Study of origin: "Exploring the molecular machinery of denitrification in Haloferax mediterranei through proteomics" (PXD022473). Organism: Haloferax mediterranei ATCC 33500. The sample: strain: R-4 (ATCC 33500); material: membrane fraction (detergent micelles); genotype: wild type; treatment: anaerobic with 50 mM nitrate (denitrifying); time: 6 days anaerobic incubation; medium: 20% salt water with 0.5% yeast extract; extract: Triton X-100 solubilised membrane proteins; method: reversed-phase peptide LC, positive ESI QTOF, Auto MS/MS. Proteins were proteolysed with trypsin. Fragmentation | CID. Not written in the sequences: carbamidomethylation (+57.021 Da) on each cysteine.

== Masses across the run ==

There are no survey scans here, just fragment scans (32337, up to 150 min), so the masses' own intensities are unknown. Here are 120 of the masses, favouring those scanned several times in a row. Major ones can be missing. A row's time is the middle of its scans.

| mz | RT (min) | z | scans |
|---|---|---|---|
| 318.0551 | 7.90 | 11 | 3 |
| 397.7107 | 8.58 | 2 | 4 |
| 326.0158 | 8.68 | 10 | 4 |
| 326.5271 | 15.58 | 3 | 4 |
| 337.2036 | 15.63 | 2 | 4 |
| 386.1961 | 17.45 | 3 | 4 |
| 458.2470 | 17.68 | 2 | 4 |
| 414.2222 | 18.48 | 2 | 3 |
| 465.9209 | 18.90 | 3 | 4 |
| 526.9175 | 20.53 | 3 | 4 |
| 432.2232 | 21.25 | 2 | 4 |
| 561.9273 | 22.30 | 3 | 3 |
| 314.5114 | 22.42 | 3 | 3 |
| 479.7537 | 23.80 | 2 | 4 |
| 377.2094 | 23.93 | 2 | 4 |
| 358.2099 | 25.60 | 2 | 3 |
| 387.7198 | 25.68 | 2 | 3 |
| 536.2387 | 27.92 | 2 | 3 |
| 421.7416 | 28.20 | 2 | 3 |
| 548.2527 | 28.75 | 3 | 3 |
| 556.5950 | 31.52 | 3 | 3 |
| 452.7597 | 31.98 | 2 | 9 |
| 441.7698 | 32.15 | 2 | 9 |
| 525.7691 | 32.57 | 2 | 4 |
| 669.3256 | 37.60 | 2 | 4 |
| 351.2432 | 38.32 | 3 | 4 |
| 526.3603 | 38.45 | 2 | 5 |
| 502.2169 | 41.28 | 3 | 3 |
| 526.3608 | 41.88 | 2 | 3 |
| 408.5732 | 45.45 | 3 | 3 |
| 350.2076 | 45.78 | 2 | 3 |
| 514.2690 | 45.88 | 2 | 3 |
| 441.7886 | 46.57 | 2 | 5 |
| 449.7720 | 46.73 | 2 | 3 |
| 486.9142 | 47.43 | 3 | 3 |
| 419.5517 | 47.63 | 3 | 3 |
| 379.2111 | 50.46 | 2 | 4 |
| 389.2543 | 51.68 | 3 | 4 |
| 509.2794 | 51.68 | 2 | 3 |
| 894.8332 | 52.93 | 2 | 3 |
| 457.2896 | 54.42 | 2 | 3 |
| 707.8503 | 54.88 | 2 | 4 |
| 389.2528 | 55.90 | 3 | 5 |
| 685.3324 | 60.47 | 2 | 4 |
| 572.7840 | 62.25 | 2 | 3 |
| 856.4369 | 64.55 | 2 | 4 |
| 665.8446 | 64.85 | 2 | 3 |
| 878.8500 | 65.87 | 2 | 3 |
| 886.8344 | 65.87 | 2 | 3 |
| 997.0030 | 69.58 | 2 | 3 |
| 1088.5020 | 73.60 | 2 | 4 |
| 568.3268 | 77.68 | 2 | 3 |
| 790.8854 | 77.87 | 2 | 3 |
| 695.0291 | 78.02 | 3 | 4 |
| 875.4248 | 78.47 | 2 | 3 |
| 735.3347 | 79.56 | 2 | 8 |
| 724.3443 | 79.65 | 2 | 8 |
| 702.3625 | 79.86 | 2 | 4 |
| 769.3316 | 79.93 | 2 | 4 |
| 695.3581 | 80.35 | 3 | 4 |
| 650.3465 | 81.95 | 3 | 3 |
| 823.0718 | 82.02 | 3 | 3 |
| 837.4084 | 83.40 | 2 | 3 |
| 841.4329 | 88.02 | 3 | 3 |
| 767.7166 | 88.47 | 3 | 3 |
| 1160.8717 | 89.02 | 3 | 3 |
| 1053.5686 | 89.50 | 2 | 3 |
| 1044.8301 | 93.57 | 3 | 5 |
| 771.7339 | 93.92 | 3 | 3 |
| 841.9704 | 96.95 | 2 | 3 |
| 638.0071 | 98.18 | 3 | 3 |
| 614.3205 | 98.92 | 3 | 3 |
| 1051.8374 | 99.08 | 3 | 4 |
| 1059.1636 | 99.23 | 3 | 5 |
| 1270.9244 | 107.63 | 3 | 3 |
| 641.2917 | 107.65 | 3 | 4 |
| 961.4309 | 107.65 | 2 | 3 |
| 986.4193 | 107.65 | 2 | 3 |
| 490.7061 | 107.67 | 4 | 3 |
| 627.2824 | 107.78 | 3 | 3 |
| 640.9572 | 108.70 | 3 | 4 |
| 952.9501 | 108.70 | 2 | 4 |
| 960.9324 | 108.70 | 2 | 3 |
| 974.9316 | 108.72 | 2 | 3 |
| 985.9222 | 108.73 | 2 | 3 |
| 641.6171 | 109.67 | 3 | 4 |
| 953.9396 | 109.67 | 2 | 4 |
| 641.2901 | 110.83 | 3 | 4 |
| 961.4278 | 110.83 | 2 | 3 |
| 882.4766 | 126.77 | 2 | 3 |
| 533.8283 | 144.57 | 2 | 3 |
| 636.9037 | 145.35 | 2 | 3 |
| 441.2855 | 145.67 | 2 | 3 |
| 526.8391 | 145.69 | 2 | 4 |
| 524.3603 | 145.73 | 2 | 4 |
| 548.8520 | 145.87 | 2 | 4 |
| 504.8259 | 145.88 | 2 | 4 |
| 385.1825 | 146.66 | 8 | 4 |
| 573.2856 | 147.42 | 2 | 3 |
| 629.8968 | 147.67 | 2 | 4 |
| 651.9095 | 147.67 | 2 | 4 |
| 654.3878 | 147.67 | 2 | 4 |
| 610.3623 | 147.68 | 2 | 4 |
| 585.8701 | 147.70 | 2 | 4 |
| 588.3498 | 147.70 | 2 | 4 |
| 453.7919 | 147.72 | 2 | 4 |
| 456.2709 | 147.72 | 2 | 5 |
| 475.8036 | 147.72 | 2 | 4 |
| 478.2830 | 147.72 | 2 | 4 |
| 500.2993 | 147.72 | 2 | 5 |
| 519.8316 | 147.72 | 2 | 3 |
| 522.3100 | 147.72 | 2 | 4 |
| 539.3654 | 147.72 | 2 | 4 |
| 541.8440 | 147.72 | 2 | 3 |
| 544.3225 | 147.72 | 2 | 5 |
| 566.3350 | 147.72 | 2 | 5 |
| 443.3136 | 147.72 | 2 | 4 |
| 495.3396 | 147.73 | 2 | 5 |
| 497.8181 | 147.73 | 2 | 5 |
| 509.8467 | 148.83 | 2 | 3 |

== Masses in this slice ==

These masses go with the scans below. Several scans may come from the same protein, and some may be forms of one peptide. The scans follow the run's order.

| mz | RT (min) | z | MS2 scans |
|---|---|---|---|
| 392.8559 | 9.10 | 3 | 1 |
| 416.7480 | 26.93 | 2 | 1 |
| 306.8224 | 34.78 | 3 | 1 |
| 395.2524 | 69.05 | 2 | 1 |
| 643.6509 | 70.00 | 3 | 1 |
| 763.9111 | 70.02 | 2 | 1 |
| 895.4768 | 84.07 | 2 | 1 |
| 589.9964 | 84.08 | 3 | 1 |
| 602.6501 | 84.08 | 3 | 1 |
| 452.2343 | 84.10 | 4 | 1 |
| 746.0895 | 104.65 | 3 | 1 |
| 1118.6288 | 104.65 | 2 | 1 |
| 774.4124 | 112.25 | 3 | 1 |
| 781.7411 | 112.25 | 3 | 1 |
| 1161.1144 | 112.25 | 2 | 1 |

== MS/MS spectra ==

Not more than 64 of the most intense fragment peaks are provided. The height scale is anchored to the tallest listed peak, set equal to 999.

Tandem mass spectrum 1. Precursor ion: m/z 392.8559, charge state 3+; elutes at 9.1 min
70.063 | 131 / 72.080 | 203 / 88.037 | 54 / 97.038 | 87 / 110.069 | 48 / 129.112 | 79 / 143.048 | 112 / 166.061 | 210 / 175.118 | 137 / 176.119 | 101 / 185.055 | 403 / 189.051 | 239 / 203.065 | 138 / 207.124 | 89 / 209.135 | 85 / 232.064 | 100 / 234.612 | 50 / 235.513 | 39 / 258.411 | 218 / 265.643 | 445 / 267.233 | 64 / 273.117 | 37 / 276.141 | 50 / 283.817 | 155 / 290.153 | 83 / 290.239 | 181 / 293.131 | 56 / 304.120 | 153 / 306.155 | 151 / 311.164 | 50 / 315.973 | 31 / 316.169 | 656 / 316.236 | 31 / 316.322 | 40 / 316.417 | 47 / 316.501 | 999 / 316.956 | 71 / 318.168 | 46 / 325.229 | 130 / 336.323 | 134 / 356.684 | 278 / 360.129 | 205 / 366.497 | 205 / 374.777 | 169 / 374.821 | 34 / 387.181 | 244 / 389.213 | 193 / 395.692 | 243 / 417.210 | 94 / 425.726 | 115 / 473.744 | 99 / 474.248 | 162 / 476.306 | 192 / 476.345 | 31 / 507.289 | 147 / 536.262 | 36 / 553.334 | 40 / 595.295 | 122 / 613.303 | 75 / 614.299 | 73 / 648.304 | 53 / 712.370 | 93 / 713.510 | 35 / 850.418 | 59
Best candidate: DDPHVSHVDR
Assignment confidence: 90%
Protein: Cation efflux protein (cat, I3R180)
Peaks accounted for:
175.12 y1
389.21 y3
613.30 y5
712.37 y6
356.68 y6(2+)
283.82 y7(3+)
473.74 y8(2+)
273.12 y2-NH3
595.30 y5-H2O
203.07 a2
70.06 imm. P
72.08 imm. V
110.07 imm. H
129.11 imm. R

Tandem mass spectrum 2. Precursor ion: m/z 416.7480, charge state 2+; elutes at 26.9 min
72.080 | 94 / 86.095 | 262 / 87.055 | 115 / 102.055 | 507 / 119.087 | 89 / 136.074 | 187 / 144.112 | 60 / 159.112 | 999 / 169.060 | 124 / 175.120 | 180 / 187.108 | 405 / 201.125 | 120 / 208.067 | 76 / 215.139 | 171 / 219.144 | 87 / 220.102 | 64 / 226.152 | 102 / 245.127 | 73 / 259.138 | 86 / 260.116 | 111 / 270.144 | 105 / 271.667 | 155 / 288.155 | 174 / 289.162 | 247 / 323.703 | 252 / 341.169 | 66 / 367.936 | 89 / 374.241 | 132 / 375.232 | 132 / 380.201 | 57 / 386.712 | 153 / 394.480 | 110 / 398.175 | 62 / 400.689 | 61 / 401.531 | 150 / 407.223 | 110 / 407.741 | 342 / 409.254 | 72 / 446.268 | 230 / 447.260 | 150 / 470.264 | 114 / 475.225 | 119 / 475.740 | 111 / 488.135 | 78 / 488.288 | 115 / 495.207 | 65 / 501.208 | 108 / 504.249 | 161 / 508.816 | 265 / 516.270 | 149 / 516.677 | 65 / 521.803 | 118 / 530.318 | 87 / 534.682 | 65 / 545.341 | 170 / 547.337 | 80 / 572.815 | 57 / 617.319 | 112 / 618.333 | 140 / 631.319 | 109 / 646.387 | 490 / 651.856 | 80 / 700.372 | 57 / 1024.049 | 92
Best candidate: SVTVAVTR
Assignment confidence: 99%
Protein: Gas vesicle protein I (gvpI, Q02234)
Peaks accounted for:
175.12 y1
375.23 y3
446.27 y4
545.34 y5
646.39 y6
323.70 y6(2+)
187.11 b2
288.16 b3
259.14 y2-NH3
270.14 b3-H2O
159.11 a2
407.74 prec-H2O(2+)
72.08 imm. V

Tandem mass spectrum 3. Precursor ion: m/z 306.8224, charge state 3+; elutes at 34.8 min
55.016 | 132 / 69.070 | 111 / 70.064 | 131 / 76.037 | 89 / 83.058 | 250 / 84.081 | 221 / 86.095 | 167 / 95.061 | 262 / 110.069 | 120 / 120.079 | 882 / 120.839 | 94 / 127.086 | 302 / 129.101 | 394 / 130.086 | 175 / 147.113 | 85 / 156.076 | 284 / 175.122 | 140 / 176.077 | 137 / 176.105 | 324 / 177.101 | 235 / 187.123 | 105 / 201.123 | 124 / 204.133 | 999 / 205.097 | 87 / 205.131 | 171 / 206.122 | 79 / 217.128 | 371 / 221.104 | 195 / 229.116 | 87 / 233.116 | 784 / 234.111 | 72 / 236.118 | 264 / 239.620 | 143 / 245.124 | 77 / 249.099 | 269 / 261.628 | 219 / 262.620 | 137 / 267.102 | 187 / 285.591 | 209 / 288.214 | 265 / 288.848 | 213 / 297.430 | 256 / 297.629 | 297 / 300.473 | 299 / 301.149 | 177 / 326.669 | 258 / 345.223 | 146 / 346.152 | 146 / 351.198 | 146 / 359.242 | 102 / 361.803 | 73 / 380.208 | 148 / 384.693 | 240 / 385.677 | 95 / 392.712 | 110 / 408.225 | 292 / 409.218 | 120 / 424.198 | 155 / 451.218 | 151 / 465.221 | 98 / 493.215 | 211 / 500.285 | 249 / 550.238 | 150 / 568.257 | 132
Best candidate: EHPFGFGK
Assignment confidence: 98%
Protein: Cation efflux protein (cat, I3R180)
Peaks accounted for:
147.11 y1
204.13 y2
351.20 y3
176.11 y3(2+)
408.23 y4
568.26 b5
129.10 y1-H2O
130.09 y1-NH3
249.10 b2-H2O
346.15 b3-H2O
493.22 b4-H2O
550.24 b5-H2O
301.15 prec-NH3(3+)
70.06 imm. P
84.08 imm. K-NH3
110.07 imm. H
120.08 imm. F

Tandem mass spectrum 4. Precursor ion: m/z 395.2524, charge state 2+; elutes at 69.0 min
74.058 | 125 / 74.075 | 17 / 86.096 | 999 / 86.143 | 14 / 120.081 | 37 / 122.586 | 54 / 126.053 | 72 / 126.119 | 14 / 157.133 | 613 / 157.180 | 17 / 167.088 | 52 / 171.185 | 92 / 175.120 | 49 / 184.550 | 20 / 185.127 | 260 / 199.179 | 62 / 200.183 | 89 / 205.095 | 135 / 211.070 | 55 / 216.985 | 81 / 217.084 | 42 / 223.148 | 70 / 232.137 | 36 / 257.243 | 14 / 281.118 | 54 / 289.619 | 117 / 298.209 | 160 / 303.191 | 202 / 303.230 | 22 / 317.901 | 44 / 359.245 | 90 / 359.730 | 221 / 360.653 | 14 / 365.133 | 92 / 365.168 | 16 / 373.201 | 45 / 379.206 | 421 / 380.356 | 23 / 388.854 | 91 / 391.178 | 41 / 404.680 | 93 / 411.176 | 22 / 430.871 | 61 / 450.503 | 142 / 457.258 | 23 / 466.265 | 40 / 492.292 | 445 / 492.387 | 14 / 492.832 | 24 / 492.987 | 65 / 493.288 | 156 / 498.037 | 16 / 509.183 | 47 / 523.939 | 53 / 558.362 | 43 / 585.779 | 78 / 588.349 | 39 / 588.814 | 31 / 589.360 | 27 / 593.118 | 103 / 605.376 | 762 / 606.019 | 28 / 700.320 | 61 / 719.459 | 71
Best candidate: ALILFGR
Assignment confidence: 99%
Protein: Cation efflux protein (cat, I3R180)
Peaks accounted for:
175.12 y1
232.14 y2
379.21 y3
492.29 y4
605.38 y5
303.19 y5(2+)
359.73 y6(2+)
185.13 b2
298.21 b3
558.36 b5
588.35 y5-NH3
157.13 a2
205.10 internal FG
86.10 imm. L/I
120.08 imm. F

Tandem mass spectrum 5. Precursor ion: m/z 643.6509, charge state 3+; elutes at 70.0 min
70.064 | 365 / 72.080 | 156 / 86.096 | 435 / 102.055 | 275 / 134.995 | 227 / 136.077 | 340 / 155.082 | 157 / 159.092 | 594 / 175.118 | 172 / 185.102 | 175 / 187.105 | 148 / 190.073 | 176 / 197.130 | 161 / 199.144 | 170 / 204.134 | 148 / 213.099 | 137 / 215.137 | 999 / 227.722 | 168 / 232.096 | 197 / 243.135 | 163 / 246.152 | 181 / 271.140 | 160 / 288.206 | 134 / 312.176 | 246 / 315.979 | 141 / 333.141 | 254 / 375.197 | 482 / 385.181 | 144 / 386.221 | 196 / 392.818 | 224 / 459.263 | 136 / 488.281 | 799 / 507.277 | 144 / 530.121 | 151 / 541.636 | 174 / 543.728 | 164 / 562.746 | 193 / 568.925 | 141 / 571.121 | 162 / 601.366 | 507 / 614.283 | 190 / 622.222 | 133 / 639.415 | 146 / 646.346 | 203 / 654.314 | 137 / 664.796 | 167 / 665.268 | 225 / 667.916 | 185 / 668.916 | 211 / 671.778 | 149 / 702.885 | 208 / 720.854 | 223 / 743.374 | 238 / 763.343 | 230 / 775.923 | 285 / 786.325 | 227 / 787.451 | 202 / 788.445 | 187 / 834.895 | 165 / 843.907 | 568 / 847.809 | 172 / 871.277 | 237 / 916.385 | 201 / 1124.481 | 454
Best candidate: EISDARDEPEWLLEAR
Assignment confidence: 99%
Protein: ABC transporter permease (sufB, I3R2U1)
Peaks accounted for:
175.12 y1
246.15 y2
375.20 y3
488.28 y4
601.37 y5
787.45 y6
507.28 y8(2+)
843.91 y14(2+)
243.14 b2
916.39 b8
664.80 b11(2+)
834.90 y14-H2O(2+)
654.31 b6-H2O
385.18 b7-H2O(2+)
1124.48 b10-H2O
562.75 b10-H2O(2+)
102.06 a1
215.14 a2
70.06 imm. P
86.10 imm. L/I
159.09 imm. W

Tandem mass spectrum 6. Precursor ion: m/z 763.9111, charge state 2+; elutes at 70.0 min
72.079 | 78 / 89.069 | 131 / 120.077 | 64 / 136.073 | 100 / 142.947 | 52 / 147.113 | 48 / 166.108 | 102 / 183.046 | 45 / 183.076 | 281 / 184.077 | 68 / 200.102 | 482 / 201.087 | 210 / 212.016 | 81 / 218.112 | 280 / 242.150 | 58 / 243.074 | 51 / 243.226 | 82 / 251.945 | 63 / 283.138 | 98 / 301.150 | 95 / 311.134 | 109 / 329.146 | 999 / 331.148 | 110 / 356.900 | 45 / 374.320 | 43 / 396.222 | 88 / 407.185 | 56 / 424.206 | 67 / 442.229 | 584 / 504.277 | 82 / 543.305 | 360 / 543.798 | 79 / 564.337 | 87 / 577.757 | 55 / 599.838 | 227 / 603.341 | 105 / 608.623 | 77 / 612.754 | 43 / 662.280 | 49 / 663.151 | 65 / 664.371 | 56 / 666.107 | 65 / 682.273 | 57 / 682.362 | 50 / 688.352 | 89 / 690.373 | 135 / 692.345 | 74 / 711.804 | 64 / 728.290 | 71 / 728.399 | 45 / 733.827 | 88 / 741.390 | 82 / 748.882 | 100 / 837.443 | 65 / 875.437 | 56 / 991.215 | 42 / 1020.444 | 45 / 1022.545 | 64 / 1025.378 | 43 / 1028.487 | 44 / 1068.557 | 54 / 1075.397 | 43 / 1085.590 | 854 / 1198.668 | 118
Best candidate: [Acetyl]-SAQLPANLSVETVR
Assignment confidence: 90%
Protein: ABC transporter permease (sufB, I3R2U1)
Peaks accounted for:
504.28 y4
603.34 y5
690.37 y6
1085.59 y10
543.31 y10(2+)
1198.67 y11
599.84 y11(2+)
201.09 b2
329.15 b3
442.23 b4
837.44 b8
1068.56 y10-NH3
183.08 b2-H2O
311.13 b3-H2O
301.15 a3
200.10 internal AQ
242.15 internal QL
283.14 internal PAN
396.22 internal LPAN
72.08 imm. V

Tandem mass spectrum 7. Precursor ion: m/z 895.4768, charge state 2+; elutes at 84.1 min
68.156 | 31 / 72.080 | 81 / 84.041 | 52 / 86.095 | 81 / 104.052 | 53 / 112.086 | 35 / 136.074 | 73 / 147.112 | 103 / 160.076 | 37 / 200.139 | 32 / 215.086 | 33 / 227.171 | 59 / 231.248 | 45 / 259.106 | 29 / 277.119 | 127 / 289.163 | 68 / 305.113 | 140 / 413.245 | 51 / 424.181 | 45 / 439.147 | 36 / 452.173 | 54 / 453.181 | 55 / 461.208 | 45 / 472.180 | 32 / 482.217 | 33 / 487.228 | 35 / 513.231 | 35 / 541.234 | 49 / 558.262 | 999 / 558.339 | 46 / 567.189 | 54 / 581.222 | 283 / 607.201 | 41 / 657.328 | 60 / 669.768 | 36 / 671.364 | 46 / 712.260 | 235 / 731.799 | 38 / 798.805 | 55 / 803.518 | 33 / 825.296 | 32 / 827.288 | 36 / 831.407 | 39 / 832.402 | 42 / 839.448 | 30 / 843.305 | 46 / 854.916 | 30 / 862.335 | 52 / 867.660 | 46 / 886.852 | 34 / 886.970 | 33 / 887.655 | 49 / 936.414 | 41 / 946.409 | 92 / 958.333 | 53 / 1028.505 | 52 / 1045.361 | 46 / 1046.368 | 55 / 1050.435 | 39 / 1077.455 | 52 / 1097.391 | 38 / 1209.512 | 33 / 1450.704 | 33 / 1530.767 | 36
Best candidate: no confident match

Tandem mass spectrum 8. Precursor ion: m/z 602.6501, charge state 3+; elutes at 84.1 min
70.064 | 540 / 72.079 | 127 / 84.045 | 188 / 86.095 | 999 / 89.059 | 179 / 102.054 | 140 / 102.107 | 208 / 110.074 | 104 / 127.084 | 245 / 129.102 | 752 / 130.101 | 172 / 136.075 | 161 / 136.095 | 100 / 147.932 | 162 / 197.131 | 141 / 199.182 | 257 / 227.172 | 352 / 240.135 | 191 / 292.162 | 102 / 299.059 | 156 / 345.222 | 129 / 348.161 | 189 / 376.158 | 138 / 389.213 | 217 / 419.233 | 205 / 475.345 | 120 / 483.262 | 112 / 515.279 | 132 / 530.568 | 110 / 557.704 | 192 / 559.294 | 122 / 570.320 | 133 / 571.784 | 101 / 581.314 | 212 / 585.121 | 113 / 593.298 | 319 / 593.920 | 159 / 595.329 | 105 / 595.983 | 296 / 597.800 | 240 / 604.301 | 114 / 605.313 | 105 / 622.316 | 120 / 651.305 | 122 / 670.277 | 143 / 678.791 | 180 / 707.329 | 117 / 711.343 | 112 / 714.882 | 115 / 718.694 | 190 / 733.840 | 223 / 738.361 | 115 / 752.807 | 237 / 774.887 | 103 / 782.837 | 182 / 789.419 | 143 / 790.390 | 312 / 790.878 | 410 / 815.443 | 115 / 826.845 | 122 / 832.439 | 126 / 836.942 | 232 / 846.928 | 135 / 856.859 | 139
Best candidate: none found

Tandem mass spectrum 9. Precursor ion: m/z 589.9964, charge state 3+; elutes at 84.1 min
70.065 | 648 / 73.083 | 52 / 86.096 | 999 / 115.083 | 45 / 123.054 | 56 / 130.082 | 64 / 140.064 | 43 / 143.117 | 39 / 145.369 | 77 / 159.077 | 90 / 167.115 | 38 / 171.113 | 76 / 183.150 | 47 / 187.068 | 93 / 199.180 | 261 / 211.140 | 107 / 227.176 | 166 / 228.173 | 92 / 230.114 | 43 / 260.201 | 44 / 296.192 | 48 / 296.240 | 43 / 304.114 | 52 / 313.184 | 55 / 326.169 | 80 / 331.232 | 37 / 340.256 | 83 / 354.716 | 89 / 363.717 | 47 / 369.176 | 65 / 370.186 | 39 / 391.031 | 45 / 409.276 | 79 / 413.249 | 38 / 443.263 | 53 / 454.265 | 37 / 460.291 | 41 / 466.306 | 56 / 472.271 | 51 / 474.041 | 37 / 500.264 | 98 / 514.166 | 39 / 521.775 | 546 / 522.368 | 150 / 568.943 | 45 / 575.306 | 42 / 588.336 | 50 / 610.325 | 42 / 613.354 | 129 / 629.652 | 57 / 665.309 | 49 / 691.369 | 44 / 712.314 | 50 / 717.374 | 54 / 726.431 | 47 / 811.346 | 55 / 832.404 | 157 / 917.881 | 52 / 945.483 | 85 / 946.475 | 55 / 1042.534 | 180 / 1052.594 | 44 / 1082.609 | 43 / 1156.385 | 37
Best candidate: LLIGESIPLDEEQALK
Assignment confidence: 99%
Protein: Cation efflux protein (cat, I3R180)
Peaks accounted for:
260.20 y2
331.23 y3
588.34 y5
717.37 y6
832.40 y7
945.48 y8
1042.53 y9
521.78 y9(2+)
227.18 b2
340.26 b3
613.35 b6
726.43 b7
199.18 a2
143.12 internal IG-CO
171.11 internal IG
313.18 internal QAL
326.17 internal PLD
712.31 internal PLDEEQ
70.07 imm. P
86.10 imm. L/I

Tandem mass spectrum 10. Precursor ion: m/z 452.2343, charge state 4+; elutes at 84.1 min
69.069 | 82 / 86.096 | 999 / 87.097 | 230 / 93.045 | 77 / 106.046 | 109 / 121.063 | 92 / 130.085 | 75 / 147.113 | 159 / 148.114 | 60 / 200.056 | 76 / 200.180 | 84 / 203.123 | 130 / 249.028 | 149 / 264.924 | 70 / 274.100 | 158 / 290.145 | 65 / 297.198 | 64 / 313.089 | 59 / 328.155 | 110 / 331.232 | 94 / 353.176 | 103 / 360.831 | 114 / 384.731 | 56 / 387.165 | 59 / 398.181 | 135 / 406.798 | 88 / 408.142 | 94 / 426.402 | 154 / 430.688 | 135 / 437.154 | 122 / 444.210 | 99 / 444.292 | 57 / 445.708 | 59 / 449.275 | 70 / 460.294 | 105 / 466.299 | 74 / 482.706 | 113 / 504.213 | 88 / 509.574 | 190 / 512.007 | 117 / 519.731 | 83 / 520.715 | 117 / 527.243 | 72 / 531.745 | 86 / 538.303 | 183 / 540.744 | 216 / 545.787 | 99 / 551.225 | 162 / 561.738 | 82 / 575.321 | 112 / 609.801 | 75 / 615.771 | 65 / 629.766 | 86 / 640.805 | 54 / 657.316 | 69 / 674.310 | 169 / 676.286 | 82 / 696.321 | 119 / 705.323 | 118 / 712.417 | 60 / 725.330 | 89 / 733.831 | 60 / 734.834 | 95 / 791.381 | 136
Best candidate: LLIGESIPLDEEQALK plus a calcium ion in place of two protons (+37.947 Da), site not determined
Assignment confidence: 40%
Protein: Cation efflux protein (cat, I3R180), if the peptide is right
Peaks accounted for:
147.11 y1
331.23 y3
540.74 y9(2+)
640.81 y11(2+)
705.32 y12(2+)
733.83 y13(2+)
130.09 y1-NH3
531.75 y9-H2O(2+)
696.32 y12-H2O(2+)
725.33 y13-NH3(2+)
274.10 internal GES
86.10 imm. L/I

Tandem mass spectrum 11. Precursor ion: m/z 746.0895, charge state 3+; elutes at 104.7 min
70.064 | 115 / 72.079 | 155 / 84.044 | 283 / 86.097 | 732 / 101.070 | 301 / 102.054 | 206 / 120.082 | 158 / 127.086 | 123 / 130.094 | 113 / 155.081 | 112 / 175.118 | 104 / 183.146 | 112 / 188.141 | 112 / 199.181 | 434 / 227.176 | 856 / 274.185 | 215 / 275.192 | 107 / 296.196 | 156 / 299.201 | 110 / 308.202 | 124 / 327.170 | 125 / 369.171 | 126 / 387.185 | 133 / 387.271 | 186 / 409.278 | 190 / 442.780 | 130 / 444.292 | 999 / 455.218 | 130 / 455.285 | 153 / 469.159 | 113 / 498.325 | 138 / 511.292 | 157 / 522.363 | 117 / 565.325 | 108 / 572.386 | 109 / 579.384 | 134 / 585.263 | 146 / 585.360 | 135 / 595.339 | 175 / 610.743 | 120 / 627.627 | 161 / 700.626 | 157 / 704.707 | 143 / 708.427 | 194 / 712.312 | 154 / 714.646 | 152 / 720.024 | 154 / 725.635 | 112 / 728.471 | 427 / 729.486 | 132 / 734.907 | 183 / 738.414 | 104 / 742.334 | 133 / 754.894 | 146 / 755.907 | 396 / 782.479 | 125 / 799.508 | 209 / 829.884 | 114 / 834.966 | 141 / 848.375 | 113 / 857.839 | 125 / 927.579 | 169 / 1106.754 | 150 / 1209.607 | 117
Against scan 9, this peptide measures about 468.28 Da heavier. Recurring here: scan 9's b2. Moved by the same mass, divided by the ion's charge: that scan's y2 to 728.47 (y6 here), y3 to 799.51 (y7 here), y9(2+) to 755.91 (y13(2+) here).
Best candidate: LLIGESIPLDEEQALK[Carbamyl]GIVR
Assignment confidence: 90%
Protein: Cation efflux protein (cat, I3R180)
Peaks accounted for:
175.12 y1
274.19 y2
387.27 y3
444.29 y4
308.20 y5(2+)
728.47 y6
799.51 y7
927.58 y8
755.91 y13(2+)
227.18 b2
782.48 y7-NH3
595.34 b6-H2O
708.43 b7-H2O
199.18 a2
387.19 internal IGES
712.31 internal PLDEEQ
70.06 imm. P
72.08 imm. V
84.04 imm. E-H2O
86.10 imm. L/I
101.07 imm. Q
102.05 imm. E

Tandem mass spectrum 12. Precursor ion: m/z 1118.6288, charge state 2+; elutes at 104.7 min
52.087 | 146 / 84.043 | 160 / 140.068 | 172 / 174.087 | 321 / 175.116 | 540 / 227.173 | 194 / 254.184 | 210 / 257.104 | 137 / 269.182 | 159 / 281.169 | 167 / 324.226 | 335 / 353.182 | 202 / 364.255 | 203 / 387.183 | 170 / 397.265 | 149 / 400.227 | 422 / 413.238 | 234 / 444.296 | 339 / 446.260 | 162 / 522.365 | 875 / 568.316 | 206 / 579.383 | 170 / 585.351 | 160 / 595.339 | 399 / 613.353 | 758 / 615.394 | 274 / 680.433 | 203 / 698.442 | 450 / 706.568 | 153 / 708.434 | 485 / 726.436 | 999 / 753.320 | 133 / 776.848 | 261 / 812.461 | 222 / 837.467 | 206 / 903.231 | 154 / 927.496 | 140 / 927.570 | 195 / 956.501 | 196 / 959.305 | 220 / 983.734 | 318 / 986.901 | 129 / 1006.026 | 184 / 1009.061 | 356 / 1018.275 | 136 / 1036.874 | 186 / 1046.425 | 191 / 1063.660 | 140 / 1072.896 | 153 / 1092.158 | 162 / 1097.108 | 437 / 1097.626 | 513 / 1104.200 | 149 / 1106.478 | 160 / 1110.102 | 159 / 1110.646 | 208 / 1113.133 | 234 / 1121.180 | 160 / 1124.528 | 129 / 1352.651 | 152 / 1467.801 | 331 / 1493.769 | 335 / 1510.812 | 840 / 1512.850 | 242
Best candidate: LLIGESIPLDEEQALK[Carbamyl]GIVR
Assignment confidence: 40%
Protein: Cation efflux protein (cat, I3R180), if the peptide is right
Peaks accounted for:
175.12 y1
444.30 y4
615.39 y5
927.57 y8
1510.81 y13
812.46 y14(2+)
227.17 b2
613.35 b6
726.44 b7
1493.77 y13-NH3
595.34 b6-H2O
708.43 b7-H2O
698.44 a7
1110.10 prec-NH3(2+)
324.23 internal IPL
387.18 internal IGES
413.24 internal LIGE
84.04 imm. E-H2O

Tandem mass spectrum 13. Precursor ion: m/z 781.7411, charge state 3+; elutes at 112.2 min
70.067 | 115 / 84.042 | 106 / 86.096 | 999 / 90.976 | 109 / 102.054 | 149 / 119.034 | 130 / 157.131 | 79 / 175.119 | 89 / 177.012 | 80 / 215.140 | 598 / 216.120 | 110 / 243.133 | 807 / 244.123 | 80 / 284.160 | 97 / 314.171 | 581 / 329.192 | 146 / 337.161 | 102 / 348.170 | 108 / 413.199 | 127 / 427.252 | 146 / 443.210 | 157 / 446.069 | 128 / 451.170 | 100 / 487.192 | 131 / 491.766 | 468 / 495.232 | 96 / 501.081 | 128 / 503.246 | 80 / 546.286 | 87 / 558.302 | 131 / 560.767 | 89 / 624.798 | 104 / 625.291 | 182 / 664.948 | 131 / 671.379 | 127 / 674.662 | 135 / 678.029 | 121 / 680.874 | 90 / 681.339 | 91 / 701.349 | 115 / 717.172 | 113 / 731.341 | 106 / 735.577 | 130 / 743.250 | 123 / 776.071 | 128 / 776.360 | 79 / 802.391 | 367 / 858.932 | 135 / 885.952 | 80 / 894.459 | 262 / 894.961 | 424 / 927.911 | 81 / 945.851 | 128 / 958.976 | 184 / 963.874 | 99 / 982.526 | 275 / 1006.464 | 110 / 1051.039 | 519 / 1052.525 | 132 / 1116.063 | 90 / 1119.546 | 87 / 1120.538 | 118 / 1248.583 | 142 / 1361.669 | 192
Best candidate: LEALEALDELELPDVIQTPGR + a sodium ion in place of a proton (+21.982 Da) (site open)
Assignment confidence: 90%
Protein: ABC transporter permease (sufB, I3R2U1)
Peaks accounted for:
175.12 y1
329.19 y3
558.30 y5
671.38 y6
982.53 y9
491.77 y9(2+)
802.39 y14(2+)
858.93 y15(2+)
894.46 y16(2+)
958.98 y17(2+)
1051.04 y19(2+)
243.13 b2
314.17 b3
427.25 b4
1006.46 b9
1119.55 b10
1248.58 b11
1361.67 b12
885.95 y16-NH3(2+)
215.14 a2
776.07 prec-NH3(3+)
443.21 internal EALE
70.07 imm. P
86.10 imm. L/I
102.05 imm. E
894.96 y16(2+) 13C

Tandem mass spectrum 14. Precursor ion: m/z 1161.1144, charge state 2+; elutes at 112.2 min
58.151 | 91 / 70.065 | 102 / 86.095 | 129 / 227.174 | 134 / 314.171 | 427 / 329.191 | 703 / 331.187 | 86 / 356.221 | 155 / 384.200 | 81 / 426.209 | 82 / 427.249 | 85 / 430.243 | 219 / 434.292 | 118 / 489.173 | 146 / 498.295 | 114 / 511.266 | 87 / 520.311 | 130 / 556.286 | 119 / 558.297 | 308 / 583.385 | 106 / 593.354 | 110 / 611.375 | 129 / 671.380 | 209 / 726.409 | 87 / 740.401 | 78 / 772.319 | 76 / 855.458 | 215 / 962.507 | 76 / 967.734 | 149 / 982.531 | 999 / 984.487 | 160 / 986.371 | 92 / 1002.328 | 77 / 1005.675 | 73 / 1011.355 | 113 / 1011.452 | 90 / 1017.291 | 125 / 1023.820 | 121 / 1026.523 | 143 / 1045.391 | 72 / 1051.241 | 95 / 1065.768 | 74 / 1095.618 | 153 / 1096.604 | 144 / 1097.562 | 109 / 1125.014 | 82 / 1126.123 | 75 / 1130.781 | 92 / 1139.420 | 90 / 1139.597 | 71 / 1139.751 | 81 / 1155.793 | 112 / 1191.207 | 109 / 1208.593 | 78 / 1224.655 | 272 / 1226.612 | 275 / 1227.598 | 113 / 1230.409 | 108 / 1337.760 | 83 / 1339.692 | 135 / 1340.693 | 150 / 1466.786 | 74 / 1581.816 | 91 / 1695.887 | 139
Against scan 13, this peptide measures about 21.99 Da lighter. Shared peaks include scan 13's b3, b4, y3, y5, y6 and y9. Shifted by that mass: that scan's b9 to 984.49, b10 to 1097.56, b11 to 1226.61, b12 to 1339.69.
Best candidate: LEALEALDELELPDVIQTPGR
Assignment confidence: 99%
Protein: ABC transporter permease (sufB, I3R2U1)
Peaks accounted for:
329.19 y3
430.24 y4
558.30 y5
671.38 y6
982.53 y9
1095.62 y10
1224.66 y11
1337.76 y12
1466.79 y13
1581.82 y14
314.17 b3
427.25 b4
855.46 b8
984.49 b9
1097.56 b10
1226.61 b11
1339.69 b12
1208.59 b11-H2O
70.07 imm. P
86.10 imm. L/I
1340.69 b12 13C

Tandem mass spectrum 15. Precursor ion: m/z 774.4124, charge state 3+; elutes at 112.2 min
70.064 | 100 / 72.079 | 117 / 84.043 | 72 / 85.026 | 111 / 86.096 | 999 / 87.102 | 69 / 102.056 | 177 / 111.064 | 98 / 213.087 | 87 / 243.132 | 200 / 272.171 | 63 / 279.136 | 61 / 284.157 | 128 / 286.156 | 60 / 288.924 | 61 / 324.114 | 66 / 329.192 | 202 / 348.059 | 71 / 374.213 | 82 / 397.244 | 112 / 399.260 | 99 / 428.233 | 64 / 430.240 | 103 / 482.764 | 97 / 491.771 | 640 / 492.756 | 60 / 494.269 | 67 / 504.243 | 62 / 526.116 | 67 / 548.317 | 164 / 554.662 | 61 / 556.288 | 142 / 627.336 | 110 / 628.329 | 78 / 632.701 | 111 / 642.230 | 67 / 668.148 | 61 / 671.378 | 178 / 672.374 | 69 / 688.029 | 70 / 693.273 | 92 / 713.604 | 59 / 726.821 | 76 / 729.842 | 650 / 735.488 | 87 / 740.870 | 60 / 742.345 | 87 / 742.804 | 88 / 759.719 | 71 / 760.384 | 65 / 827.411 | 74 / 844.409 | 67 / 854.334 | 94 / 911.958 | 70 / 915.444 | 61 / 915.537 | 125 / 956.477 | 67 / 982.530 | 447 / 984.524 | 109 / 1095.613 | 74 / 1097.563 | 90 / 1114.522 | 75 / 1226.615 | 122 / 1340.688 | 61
Same neutral mass as scan 14, at another charge and at about the same time. The peaks in common include that scan's b10, b11, y3, y4, y6, y9 and y10.
Best candidate: LEALEALDELELPDVIQTPGR
Assignment confidence: 90%
Protein: ABC transporter permease (sufB, I3R2U1)
Peaks accounted for:
329.19 y3
430.24 y4
671.38 y6
982.53 y9
491.77 y9(2+)
1095.61 y10
548.32 y10(2+)
243.13 b2
556.29 b5
627.34 b6
1097.56 b10
1226.62 b11
482.76 y9-H2O(2+)
213.09 internal PD
70.06 imm. P
72.08 imm. V
84.04 imm. E-H2O
86.10 imm. L/I

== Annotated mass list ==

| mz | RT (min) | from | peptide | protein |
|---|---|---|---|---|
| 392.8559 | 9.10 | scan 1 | DDPHVSHVDR | cat |
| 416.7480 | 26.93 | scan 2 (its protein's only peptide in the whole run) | SVTVAVTR | gvpI (rests on one peptide) |
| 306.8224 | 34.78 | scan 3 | EHPFGFGK | cat |
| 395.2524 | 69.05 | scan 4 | ALILFGR | cat |
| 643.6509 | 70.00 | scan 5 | EISDARDEPEWLLEAR | sufB |
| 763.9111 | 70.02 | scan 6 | [Acetyl]-SAQLPANLSVETVR | sufB |
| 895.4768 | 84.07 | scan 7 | unlabelled | - |
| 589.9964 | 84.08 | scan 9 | LLIGESIPLDEEQALK | cat |
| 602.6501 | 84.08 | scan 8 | unlabelled | - |
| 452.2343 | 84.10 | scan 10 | LLIGESIPLDEEQALK plus a calcium ion in place of two protons (+37.947 Da), site not determined (only a guess) | cat, if the peptide is right |
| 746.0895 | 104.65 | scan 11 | LLIGESIPLDEEQALK[Carbamyl]GIVR | cat |
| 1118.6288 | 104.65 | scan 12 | LLIGESIPLDEEQALK[Carbamyl]GIVR (only a guess) | cat, if the peptide is right |
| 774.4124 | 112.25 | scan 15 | LEALEALDELELPDVIQTPGR | sufB |
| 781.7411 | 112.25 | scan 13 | LEALEALDELELPDVIQTPGR with a sodium ion in place of a proton (+21.982 Da) (unlocalised) | sufB |
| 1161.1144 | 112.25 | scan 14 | LEALEALDELELPDVIQTPGR | sufB |

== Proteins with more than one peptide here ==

- Scans 1, 3, 4, 9 and 11: 5 peptides of Cation efflux protein (cat, I3R180). These scans cover residues 65-72, 112-118 and 230-259 of its 314 residues. Scans 10 and 12 may belong here too.
- Scans 5, 6, 13, 14 and 15: 3 peptides of ABC transporter permease (sufB, I3R2U1). These scans cover residues 2-52 of its 402 residues.